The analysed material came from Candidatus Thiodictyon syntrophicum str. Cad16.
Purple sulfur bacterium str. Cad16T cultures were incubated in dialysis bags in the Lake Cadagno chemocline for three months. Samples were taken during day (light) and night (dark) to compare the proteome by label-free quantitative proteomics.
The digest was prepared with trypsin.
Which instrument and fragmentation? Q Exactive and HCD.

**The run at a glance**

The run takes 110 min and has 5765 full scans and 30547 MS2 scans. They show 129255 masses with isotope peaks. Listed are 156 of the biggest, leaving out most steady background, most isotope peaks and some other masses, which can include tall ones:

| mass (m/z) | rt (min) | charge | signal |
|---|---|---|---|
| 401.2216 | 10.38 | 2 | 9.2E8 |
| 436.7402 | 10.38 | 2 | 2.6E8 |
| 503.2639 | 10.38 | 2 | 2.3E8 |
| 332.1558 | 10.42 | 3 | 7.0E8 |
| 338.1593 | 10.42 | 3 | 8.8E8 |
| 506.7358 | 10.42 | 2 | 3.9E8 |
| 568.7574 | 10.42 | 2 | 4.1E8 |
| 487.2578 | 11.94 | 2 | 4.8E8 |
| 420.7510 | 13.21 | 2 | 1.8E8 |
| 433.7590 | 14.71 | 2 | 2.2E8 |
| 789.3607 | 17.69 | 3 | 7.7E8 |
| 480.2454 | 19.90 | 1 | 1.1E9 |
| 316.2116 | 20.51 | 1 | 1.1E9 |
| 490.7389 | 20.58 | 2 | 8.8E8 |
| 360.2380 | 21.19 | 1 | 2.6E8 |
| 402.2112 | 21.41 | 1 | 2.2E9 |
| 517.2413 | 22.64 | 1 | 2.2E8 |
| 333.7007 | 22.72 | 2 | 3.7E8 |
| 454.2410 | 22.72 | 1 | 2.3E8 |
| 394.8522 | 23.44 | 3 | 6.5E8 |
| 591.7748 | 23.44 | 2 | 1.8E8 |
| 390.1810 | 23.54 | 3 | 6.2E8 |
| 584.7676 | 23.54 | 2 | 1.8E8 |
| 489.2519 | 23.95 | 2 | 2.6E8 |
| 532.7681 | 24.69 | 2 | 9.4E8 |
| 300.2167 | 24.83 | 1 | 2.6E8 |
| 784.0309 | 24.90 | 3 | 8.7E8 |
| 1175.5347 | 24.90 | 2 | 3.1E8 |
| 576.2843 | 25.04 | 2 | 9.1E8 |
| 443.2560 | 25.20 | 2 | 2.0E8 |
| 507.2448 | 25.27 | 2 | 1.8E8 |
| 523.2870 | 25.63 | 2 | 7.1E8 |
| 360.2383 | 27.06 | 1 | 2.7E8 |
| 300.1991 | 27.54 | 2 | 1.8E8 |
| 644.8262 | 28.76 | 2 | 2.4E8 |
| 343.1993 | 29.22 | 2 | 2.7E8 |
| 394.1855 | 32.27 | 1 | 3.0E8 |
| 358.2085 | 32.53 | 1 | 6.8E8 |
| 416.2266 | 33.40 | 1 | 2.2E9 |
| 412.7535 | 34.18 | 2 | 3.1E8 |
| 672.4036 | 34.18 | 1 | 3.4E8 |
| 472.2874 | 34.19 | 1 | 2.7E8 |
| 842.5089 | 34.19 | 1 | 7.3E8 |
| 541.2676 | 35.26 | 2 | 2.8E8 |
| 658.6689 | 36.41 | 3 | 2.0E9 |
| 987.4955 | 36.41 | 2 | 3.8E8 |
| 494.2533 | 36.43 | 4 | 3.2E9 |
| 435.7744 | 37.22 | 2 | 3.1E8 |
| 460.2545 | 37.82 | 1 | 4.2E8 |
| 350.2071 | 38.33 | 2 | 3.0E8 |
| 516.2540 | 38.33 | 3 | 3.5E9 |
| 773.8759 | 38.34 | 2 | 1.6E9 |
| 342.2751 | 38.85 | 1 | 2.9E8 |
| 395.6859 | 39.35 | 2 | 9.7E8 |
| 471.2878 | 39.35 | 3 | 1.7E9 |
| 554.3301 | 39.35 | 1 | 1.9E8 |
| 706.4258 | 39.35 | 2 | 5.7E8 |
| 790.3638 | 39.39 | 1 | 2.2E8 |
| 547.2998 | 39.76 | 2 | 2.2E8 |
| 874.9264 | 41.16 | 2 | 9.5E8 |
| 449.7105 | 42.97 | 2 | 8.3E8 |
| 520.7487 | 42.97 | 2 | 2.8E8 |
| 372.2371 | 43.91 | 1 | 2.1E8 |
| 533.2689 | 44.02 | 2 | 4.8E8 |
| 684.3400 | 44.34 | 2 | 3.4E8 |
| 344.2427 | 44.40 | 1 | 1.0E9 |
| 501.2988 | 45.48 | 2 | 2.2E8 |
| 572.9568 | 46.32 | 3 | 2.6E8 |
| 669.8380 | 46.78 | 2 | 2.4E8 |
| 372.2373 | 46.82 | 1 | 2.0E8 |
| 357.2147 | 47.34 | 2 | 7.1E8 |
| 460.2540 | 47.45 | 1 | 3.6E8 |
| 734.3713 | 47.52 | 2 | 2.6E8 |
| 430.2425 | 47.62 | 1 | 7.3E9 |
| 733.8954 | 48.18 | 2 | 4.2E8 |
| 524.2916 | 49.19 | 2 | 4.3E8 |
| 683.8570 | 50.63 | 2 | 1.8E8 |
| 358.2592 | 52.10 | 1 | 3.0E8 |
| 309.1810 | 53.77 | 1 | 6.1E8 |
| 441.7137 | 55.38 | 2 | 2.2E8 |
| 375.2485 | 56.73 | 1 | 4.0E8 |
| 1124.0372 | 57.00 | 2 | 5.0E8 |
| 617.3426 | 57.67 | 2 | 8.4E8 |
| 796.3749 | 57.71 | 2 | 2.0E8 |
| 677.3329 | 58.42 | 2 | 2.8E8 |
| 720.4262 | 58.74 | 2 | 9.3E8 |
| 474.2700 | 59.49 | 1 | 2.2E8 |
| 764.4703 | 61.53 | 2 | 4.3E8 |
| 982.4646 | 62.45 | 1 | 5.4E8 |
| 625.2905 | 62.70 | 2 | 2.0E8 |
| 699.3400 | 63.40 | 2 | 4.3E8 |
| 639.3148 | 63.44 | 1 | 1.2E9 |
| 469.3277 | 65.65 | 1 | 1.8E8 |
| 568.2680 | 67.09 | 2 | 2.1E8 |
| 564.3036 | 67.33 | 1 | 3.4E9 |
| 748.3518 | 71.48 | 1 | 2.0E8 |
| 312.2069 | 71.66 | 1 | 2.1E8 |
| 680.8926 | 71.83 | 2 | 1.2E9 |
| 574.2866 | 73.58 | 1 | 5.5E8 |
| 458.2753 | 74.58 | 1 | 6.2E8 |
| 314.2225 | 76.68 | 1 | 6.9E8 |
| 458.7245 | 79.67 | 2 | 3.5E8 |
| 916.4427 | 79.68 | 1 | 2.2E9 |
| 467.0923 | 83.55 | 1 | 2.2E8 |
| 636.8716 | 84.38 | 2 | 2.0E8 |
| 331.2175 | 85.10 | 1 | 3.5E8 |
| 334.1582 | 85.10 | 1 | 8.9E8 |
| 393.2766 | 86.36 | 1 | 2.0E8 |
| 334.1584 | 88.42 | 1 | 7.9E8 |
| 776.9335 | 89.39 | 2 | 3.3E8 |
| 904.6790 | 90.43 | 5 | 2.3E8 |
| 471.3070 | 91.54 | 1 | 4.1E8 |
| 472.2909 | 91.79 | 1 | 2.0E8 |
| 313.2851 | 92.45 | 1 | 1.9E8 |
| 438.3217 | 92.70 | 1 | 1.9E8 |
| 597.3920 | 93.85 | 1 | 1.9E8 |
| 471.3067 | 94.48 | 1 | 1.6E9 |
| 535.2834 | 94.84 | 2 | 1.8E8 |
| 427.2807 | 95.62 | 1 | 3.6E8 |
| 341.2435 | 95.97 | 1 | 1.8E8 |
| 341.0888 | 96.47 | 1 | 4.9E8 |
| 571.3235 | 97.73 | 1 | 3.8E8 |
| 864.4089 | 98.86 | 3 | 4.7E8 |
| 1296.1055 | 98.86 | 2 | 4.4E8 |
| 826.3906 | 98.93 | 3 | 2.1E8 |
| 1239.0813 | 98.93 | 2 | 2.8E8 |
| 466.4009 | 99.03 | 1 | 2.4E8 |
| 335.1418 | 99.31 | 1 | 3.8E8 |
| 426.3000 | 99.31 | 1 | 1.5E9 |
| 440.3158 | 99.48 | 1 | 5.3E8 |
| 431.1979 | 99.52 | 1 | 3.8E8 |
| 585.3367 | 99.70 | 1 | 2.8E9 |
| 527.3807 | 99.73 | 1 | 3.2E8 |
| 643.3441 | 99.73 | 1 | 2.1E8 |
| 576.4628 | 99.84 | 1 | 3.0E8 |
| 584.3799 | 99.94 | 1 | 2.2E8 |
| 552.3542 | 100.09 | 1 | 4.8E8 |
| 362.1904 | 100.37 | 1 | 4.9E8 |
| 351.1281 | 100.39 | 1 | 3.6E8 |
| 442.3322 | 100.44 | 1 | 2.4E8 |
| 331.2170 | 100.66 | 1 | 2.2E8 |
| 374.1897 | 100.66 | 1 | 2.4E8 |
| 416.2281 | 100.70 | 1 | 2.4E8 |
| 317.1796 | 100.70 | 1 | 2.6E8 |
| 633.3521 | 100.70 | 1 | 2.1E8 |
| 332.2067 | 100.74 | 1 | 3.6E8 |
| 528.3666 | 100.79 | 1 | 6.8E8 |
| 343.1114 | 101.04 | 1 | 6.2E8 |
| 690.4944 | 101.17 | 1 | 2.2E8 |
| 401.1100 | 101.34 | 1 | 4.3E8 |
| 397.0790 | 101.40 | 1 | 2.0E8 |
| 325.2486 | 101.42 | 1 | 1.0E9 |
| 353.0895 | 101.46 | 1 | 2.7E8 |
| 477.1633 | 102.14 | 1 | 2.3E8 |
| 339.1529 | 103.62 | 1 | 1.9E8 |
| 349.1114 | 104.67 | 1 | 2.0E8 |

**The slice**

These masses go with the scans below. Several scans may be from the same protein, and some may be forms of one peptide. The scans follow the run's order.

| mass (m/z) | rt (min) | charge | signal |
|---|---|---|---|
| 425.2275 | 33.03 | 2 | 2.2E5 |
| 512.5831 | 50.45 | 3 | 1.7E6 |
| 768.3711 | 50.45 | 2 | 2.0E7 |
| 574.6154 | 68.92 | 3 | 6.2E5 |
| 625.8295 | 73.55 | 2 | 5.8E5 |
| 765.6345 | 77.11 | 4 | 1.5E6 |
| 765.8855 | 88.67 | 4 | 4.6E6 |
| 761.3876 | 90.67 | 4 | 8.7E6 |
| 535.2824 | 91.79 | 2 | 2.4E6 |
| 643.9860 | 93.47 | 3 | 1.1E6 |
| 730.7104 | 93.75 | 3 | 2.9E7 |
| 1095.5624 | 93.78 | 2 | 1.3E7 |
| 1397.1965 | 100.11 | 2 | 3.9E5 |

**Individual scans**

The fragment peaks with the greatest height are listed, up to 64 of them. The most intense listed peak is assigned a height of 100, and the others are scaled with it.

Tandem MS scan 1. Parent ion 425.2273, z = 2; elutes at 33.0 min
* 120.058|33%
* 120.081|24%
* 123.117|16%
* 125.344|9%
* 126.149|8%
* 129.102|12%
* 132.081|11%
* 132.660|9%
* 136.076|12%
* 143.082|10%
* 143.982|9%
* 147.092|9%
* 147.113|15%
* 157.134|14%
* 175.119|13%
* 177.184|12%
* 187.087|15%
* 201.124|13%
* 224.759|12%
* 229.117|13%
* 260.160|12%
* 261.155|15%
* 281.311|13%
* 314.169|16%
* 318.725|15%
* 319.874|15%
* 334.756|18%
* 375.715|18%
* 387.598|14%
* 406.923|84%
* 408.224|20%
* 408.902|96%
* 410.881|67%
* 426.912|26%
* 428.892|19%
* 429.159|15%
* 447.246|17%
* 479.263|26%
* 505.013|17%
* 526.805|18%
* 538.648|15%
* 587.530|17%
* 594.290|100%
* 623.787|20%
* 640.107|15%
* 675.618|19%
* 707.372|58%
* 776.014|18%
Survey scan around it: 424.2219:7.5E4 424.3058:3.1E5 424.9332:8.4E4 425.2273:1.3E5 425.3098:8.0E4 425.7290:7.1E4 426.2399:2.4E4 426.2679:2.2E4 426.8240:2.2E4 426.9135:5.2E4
Matched peaks: 147.113 y1+ +K, 261.155 y3+ +GG, 408.224 y4+ +F, 479.263 y5+ +A, 594.290 y6+ +D, 707.372 y7+ +I, 143.082 b2+ +AA, 129.102 y1-H2O+, 120.081 imm. F
Best hit: AAIDAFGGK [secure]
From: Ribulose 1,5-bisphosphate carboxylase (THSYN_31160, A0A2K8UIM4, Candidatus Thiodictyon)

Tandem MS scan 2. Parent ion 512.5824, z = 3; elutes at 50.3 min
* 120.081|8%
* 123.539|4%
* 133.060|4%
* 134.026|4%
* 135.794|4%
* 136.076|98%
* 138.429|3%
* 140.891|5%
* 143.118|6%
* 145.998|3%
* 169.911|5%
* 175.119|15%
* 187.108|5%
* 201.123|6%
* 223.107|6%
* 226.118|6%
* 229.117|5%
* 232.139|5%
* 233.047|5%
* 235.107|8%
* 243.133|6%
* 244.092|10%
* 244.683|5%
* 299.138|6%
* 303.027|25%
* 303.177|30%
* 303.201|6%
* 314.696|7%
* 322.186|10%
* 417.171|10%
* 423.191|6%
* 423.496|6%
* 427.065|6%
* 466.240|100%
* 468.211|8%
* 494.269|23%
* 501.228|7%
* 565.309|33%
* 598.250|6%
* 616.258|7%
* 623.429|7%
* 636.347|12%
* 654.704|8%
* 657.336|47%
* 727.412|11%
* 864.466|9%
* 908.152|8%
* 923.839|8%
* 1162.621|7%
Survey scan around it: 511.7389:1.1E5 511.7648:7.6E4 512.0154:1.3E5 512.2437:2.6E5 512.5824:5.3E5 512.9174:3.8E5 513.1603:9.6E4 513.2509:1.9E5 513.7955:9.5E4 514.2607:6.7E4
Matched peaks: 175.119 y1+ +R, 232.139 y2+ +G, 303.177 y3+ +A, 466.240 y4+ +Y, 565.309 y5+ +V, 636.347 y6+ +A, 243.133 b2+ +IE, 468.211 b4-H2O+, 235.107 YA internal, 244.092 DQ internal, 136.076 imm. Y
Best hit: IEDQLGDEAVYAGR [secure]
From: Enolase (eno, A0A2K8UD82, Candidatus Thiodictyon)

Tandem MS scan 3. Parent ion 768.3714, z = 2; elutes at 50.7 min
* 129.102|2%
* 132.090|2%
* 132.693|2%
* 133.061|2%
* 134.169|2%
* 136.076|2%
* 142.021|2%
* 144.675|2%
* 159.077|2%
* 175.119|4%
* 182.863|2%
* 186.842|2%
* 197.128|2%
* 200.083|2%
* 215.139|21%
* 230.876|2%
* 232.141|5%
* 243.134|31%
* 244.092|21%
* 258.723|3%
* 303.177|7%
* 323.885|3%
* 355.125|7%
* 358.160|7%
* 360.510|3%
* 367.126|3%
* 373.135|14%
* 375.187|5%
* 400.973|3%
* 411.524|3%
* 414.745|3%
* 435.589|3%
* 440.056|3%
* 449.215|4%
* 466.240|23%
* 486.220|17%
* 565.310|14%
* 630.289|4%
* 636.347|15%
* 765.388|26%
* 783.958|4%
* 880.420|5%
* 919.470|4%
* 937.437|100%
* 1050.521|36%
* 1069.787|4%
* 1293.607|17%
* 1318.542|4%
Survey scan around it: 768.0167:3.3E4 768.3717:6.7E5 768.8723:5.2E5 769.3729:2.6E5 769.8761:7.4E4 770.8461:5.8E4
Same neutral mass as scan 2, at another charge and at about the same time. Shared peaks include that scan's b2+, y1+, y2+, y3+, y4+, y5+ and y6+.
Matched peaks: 175.119 y1+ +R, 232.141 y2+ +G, 303.177 y3+ +A, 466.240 y4+ +Y, 565.310 y5+ +V, 636.347 y6+ +A, 765.388 y7+ +E, 880.420 y8+ +D, 937.437 y9+ +G, 1050.521 y10+ +L, 1293.607 y12+ +DQ, 243.134 b2+ +IE, 358.160 b3+ +D, 486.220 b4+ +Q, 449.215 y4-NH3+, 215.139 a2+, 244.092 DQ internal, 355.125 EDQ-H2O internal, 373.135 EDQ internal, 136.076 imm. Y
Best hit: IEDQLGDEAVYAGR [secure]
From: Enolase (eno, A0A2K8UD82, Candidatus Thiodictyon)

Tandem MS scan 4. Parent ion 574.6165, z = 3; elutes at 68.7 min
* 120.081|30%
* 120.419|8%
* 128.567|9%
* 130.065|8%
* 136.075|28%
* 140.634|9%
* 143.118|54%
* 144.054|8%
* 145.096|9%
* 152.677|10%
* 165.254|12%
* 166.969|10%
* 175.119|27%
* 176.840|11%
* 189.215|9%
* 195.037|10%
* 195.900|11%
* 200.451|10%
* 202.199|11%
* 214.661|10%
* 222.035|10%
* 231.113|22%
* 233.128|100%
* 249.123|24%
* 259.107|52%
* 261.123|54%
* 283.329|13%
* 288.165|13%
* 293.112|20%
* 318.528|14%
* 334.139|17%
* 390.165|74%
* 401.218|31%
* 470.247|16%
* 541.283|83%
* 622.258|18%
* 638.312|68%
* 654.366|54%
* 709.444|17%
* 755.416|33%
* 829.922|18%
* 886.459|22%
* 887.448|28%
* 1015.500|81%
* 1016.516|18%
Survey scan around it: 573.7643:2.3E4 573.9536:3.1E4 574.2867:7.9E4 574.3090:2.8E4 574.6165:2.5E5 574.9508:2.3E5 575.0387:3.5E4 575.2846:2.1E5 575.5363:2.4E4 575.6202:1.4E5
Matched peaks: 175.119 y1+ +R, 470.247 y4+ +SAH, 541.283 y5+ +A, 654.366 y6+ +I, 755.416 y7+ +T, 886.459 y8+ +M, 1015.500 y9+ +E, 638.312 y11++ +PY, 334.139 b3+ +EFG, 259.107 b2-H2O+, 249.123 a2+, 233.128 PY-CO internal, 261.123 PY internal, 293.112 YE internal, 390.165 PYE internal, 120.081 imm. F, 136.075 imm. Y
Best hit: EFGIPYEMTIASAHR [secure]
From: N5-carboxyaminoimidazole ribonucleotide mutase (purE, A0A2K8UBV4, Candidatus Thiodictyon)

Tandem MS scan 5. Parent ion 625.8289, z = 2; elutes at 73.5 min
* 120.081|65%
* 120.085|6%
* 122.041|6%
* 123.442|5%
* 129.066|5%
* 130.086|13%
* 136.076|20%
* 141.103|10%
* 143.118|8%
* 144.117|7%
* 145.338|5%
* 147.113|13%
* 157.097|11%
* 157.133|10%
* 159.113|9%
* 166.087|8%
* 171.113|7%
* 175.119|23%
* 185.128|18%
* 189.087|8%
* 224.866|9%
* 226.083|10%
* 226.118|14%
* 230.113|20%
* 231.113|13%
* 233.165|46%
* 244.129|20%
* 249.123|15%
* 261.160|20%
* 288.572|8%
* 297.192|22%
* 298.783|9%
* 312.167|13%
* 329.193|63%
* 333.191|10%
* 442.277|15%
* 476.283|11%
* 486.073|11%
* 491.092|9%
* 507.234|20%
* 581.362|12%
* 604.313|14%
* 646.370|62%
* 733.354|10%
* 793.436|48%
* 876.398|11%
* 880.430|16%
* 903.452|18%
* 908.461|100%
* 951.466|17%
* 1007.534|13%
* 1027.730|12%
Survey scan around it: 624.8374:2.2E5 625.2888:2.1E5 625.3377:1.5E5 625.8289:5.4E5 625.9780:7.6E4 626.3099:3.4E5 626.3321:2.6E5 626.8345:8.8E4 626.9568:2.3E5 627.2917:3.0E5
Matched peaks: 175.119 y1+ +R, 329.193 y3+ +PG, 442.277 y4+ +I, 646.370 y6+ +GF, 793.436 y7+ +F, 908.461 y8+ +D, 1007.534 y9+ +V, 157.097 b2+ +VG, 244.129 b3+ +S, 312.167 y3-NH3+, 226.118 b3-H2O+, 233.165 FI-CO internal, 261.160 FI internal, 120.081 imm. F
Best hit: VGSVDFGFIPGR [secure]
From: Ribulose 1,5-bisphosphate carboxylase (THSYN_31160, A0A2K8UIM4, Candidatus Thiodictyon)

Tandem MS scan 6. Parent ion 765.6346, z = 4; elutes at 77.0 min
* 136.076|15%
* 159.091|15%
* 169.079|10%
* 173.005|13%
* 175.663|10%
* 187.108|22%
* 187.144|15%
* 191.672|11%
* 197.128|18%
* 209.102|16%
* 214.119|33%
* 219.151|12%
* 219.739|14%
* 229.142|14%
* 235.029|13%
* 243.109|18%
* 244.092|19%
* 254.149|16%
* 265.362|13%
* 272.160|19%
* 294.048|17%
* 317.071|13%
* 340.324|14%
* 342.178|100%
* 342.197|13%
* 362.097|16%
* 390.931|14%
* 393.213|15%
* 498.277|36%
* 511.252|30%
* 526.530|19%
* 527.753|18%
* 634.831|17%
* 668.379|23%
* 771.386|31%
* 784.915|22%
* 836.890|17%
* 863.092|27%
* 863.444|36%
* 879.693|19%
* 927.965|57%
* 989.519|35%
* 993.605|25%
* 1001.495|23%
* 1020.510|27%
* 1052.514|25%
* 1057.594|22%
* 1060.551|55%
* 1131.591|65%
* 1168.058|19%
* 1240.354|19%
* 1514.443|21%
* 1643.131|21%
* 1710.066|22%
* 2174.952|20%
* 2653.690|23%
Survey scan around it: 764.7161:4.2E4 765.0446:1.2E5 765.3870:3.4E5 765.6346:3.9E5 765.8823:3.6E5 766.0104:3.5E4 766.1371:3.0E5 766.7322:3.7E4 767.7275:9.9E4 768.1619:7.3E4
Matched peaks: 498.277 y4+, 668.379 y6+ +AV, 989.519 y9+ +GYT, 1060.551 y10+ +A, 1131.591 y11+ +A, 634.831 y12++ +H, 771.386 y15++ +AMA, 863.444 y17++ +AI, 927.965 y18++ +E, 1001.495 y19++ +M[+15.9949], 214.119 b2+ +VN, 342.178 b3+ +Q, 187.108 VS internal, 209.102 AH internal, 243.109 NQ internal, 254.149 IGT-H2O internal, 272.160 IGT internal, 136.076 imm. Y
Best hit: VNQIGTLTETM[+15.9949]EAIAMAHAAGYTAVVSHR at M+1 [probable]
From: Enolase (eno, A0A2K8UD82, Candidatus Thiodictyon)

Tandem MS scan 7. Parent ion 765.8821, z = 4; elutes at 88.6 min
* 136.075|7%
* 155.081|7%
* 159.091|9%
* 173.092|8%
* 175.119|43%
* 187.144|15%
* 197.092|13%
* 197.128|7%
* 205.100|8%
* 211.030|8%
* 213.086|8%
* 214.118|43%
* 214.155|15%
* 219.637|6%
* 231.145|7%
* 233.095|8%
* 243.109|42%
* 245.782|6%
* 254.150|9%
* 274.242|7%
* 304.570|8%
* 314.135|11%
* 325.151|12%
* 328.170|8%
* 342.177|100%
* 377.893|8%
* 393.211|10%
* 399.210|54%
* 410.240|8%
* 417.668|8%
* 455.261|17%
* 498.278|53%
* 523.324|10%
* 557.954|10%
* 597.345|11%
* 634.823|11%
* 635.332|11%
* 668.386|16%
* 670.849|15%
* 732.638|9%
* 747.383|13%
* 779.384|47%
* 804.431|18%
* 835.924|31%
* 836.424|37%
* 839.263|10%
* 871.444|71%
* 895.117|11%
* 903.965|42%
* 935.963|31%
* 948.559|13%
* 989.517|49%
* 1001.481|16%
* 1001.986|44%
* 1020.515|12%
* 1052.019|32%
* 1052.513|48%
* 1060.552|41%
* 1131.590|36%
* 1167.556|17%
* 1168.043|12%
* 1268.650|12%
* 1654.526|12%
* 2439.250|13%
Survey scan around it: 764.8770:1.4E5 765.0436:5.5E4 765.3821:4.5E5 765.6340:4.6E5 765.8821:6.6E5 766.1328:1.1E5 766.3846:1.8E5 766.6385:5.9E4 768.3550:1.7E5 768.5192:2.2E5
Matched peaks: 175.119 y1+ +R, 399.210 y3+ +SH, 498.278 y4+ +V, 597.345 y5+ +V, 668.386 y6+ +A, 989.517 y9+ +GYT, 1060.552 y10+ +A, 1131.590 y11+ +A, 1268.650 y12+ +H, 634.823 y12++, 779.384 y15++ +AM[+15.9949]A, 835.924 y16++ +I, 871.444 y17++ +A, 935.963 y18++ +E, 1001.481 y19++ +M, 214.118 b2+ +VN, 342.177 b3+ +Q, 455.261 b4+ +I, 747.383 y15-CH4SO++, 903.965 y18-CH4SO++, 197.092 b2-NH3+, 325.151 b3-NH3+, 155.081 TA-H2O internal, 173.092 TA internal, 205.100 TM-CO internal, 233.095 TM internal, 243.109 NQ internal, 136.075 imm. Y, 836.424 y16++ iso1, 1001.986 y19++ iso1
Best hit: VNQIGTLTETMEAIAM[+15.9949]AHAAGYTAVVSHR at M+2 [secure]
From: Enolase (eno, A0A2K8UD82, Candidatus Thiodictyon)

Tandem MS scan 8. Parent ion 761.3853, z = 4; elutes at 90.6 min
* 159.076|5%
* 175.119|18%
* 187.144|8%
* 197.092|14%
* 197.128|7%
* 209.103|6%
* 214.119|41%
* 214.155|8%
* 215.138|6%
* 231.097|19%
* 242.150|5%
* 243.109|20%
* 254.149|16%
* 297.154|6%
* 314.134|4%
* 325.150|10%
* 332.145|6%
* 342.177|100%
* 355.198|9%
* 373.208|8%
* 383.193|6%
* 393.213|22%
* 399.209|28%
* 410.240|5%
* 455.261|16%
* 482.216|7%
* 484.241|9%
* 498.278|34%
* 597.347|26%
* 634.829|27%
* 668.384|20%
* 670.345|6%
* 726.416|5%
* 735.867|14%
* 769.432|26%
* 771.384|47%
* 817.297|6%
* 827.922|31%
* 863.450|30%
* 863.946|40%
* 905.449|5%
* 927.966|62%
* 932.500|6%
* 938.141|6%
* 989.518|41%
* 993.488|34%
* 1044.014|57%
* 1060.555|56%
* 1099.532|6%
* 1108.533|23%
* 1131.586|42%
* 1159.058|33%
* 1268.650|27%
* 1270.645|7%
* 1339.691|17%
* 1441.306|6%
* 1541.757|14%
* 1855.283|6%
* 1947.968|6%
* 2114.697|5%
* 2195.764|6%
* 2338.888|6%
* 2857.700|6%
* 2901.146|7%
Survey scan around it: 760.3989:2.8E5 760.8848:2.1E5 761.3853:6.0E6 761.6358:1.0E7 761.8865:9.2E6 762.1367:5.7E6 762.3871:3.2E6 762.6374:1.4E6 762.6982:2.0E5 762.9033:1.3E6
Matched peaks: 175.119 y1+ +R, 399.209 y3+ +SH, 498.278 y4+ +V, 597.347 y5+ +V, 668.384 y6+ +A, 769.432 y7+ +T, 932.500 y8+ +Y, 989.518 y9+ +G, 1060.555 y10+ +A, 1131.586 y11+ +A, 1268.650 y12+ +H, 634.829 y12++, 1339.691 y13+ +A, 670.345 y13++, 735.867 y14++ +M, 1541.757 y15+ +A, 771.384 y15++, 827.922 y16++ +I, 863.450 y17++ +A, 927.966 y18++ +E, 993.488 y19++ +M, 1044.014 y20++ +T, 1108.533 y21++ +E, 1159.058 y22++ +T, 214.119 b2+ +VN, 342.177 b3+ +Q, 455.261 b4+ +I, 726.416 b7+ +GTL, 1099.532 y21-H2O++, 197.092 b2-NH3+, 325.150 b3-NH3+, 159.076 GT internal, 187.144 TL-CO internal, 197.128 TL-H2O internal, 209.103 AH internal, 214.155 QI-CO internal, 215.138 TL internal, 231.097 TE internal, 242.150 QI internal, 243.109 NQ internal, 314.134 TET-H2O internal, 332.145 TET internal, 373.208 GTLT internal, 863.946 y17++ iso1
Best hit: VNQIGTLTETMEAIAMAHAAGYTAVVSHR [secure]
From: Enolase (eno, A0A2K8UD82, Candidatus Thiodictyon)

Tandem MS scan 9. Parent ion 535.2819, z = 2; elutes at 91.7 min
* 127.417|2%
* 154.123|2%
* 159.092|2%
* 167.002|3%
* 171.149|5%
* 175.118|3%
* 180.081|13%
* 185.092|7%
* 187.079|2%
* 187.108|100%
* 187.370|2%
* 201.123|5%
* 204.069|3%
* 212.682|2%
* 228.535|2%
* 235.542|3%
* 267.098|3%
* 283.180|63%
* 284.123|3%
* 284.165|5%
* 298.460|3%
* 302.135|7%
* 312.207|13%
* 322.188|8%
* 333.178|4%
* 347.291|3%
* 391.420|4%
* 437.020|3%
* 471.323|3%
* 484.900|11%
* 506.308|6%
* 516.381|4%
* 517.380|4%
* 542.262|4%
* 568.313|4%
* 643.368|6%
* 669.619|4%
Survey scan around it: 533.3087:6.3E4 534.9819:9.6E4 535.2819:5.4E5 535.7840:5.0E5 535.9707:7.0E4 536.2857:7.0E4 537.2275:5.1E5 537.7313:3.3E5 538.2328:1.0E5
Matched peaks: no assignments
Best hit: none found

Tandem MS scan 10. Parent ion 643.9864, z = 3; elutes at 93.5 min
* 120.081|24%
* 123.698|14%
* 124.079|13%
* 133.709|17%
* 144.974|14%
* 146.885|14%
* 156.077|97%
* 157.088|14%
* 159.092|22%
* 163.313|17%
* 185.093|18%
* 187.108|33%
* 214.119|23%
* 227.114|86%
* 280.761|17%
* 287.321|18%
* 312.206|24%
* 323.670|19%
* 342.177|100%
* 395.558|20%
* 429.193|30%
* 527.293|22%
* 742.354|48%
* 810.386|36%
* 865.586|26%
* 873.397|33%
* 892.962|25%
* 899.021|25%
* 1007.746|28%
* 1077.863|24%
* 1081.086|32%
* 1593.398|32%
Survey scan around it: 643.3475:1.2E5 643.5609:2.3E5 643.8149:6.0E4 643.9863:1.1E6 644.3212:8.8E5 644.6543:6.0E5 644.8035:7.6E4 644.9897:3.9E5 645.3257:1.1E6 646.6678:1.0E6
Compared with scan 8, this peptide measures about 1112.57 Da lighter. Shared peaks include scan 8's b2+ and b3+. Moved by the same mass: that scan's y12+ to 156.077 (y1+ here), y13+ to 227.114 (y2+ here), y15+ to 429.193 (y4+ here).
Matched peaks: 156.077 y1+ +H, 227.114 y2+ +A, 429.193 y4+ +AM, 742.354 y7+ +EAI, 873.397 y8+ +M, 214.119 b2+ +VN, 342.177 b3+ +Q
Best hit: VNQIGTLTETMEAIAMAH [probable]
From: Enolase (eno, A0A2K8UD82, Candidatus Thiodictyon)

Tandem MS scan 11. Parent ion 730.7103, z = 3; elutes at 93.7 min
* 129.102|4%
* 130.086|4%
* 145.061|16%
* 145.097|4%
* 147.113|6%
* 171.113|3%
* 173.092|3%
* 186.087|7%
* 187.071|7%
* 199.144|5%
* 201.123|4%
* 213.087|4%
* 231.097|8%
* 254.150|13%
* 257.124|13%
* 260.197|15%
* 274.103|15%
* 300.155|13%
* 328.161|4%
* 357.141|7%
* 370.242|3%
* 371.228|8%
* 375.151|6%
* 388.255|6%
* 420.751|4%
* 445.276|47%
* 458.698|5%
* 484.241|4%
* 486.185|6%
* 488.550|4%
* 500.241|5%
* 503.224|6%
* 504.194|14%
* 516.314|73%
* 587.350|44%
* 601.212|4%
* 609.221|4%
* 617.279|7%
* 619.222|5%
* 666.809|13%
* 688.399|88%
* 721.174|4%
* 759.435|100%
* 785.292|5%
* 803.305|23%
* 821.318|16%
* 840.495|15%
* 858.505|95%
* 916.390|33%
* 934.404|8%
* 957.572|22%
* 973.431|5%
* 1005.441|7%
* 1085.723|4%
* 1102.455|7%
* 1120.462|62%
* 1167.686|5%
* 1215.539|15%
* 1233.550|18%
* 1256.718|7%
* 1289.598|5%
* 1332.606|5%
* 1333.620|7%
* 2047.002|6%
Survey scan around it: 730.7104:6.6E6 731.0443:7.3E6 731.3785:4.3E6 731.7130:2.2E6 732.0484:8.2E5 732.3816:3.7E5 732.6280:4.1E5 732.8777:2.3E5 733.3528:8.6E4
Matched peaks: 147.113 y1+ +K, 260.197 y2+ +I, 388.255 y3+ +Q, 445.276 y4+ +G, 516.314 y5+ +A, 587.350 y6+ +A, 688.399 y7+ +T, 759.435 y8+ +A, 858.505 y9+ +V, 957.572 y10+ +V, 1256.718 y13+ +ADL, 145.061 b2+ +SG, 274.103 b3+ +E, 375.151 b4+ +T, 504.194 b5+ +E, 619.222 b6+ +D, 821.318 b8+ +TT, 934.404 b9+ +I, 1005.441 b10+ +A, 1120.462 b11+ +D, 1233.550 b12+ +L, 1332.606 b13+ +V, 129.102 y1-H2O+, 130.086 y1-NH3+, 370.242 y3-H2O+, 371.228 y3-NH3+, 840.495 y9-H2O+, 420.751 y9-H2O++, 357.141 b4-H2O+, 486.185 b5-H2O+, 601.212 b6-H2O+, 803.305 b8-H2O+, 916.390 b9-H2O+, 1102.455 b11-H2O+, 1215.539 b12-H2O+, 145.097 AT-CO internal, 171.113 VA internal, 173.092 AT internal, 186.087 GQ internal, 187.071 GE internal, 199.144 VV internal, 213.087 ET-H2O internal, 231.097 ET internal, 257.124 AGQ internal, 300.155 IAD internal, 328.161 AAGQ internal, 1333.620 b13+ iso1
Best hit: SGETEDTTIADLVVATAAGQIK [secure]
From: Enolase (eno, A0A2K8UD82, Candidatus Thiodictyon)

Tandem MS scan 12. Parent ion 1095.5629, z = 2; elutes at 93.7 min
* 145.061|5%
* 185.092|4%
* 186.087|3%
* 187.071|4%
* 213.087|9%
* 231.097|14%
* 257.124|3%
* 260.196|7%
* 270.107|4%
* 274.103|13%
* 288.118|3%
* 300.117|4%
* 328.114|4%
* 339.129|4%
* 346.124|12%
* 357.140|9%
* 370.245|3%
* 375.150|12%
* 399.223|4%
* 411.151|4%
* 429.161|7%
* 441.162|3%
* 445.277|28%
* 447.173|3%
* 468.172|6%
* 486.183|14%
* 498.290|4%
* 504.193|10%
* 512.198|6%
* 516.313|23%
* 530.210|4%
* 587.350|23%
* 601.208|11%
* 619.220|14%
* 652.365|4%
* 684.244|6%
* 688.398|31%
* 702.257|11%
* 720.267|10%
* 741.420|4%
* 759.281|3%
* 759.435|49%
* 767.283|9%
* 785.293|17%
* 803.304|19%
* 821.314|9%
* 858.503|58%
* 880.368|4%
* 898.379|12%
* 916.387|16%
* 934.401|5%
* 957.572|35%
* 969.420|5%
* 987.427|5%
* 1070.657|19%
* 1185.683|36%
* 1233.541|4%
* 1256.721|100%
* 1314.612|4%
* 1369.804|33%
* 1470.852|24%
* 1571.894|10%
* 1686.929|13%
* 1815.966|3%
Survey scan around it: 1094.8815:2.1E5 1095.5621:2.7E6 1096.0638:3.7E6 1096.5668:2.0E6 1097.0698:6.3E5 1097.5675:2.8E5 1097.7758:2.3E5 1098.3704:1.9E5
The same neutral mass as scan 11, in a different charge state and at about the same time. The peaks in common include scan 11's y4+, y5+, y6+, y7+, y8+, y9+, y10+ and y13+.
Matched peaks: 260.196 y2+ +IK, 445.277 y4+ +GQ, 516.313 y5+ +A, 587.350 y6+ +A, 688.398 y7+ +T, 759.435 y8+ +A, 858.503 y9+ +V, 957.572 y10+ +V, 1070.657 y11+ +L, 1185.683 y12+ +D, 1256.721 y13+ +A, 1369.804 y14+ +I, 1470.852 y15+ +T, 1571.894 y16+ +T, 1686.929 y17+ +D, 1815.966 y18+ +E, 145.061 b2+ +SG, 274.103 b3+ +E, 375.150 b4+ +T, 504.193 b5+ +E, 619.220 b6+ +D, 720.267 b7+ +T, 821.314 b8+ +T, 934.401 b9+ +I, 1233.541 b12+ +ADL, 370.245 y3-H2O+, 741.420 y8-H2O+, 357.140 b4-H2O+, 486.183 b5-H2O+, 601.208 b6-H2O+, 702.257 b7-H2O+, 803.304 b8-H2O+, 916.387 b9-H2O+, 987.427 b10-H2O+, 1314.612 b13-H2O+, 186.087 GQ internal, 187.071 GE internal, 213.087 ET-H2O internal, 231.097 ET internal, 257.124 AGQ internal, 270.107 GET-H2O internal, 288.118 GET internal, 328.114 TED-H2O internal, 346.124 TED internal, 399.223 ADLV internal, 447.173 TEDT internal
Best hit: SGETEDTTIADLVVATAAGQIK [secure]
From: Enolase (eno, A0A2K8UD82, Candidatus Thiodictyon)

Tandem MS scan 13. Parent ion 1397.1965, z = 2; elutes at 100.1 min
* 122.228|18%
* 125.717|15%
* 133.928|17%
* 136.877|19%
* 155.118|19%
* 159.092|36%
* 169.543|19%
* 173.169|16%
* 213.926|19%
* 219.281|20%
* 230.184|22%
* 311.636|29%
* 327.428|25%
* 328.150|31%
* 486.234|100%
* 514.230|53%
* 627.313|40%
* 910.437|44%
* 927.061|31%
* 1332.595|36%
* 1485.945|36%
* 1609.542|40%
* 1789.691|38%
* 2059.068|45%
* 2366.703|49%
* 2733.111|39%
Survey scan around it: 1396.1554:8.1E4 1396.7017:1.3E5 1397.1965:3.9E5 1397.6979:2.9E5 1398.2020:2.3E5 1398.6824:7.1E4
Matched peaks: no assignments
Best hit: no confident match

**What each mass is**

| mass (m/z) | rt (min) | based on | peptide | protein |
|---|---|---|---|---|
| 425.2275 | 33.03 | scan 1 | AAIDAFGGK | Ribulose 1,5-bisphosphate carboxylase (A0A2K8UIM4) |
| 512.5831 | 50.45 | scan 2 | IEDQLGDEAVYAGR | eno |
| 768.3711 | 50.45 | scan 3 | IEDQLGDEAVYAGR | eno |
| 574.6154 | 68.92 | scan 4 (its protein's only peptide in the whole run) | EFGIPYEMTIASAHR | purE (rests on one peptide) |
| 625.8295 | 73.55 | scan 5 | VGSVDFGFIPGR | Ribulose 1,5-bisphosphate carboxylase (A0A2K8UIM4) |
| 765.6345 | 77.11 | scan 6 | VNQIGTLTETM[+15.9949]EAIAMAHAAGYTAVVSHR at M+1 | eno |
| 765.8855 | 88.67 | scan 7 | VNQIGTLTETMEAIAM[+15.9949]AHAAGYTAVVSHR at M+2 | eno |
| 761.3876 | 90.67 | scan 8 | VNQIGTLTETMEAIAMAHAAGYTAVVSHR | eno |
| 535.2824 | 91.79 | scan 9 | not assigned | - |
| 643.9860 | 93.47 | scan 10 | VNQIGTLTETMEAIAMAH | eno |
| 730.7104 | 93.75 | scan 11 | SGETEDTTIADLVVATAAGQIK | eno |
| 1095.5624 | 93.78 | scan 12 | SGETEDTTIADLVVATAAGQIK | eno |
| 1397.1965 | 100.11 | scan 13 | not assigned | - |

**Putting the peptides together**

- Scans 1 and 5: 2 peptides of Ribulose 1,5-bisphosphate carboxylase (THSYN_31160, A0A2K8UIM4, Candidatus Thiodictyon). These scans cover residues 376-387 and 428-436 of its 437 residues.
- Scans 2, 3, 6, 7, 8, 10, 11 and 12: 4 peptides of Enolase (eno, A0A2K8UD82, Candidatus Thiodictyon). These scans cover residues 337-387 and 406-419 of its 425 residues.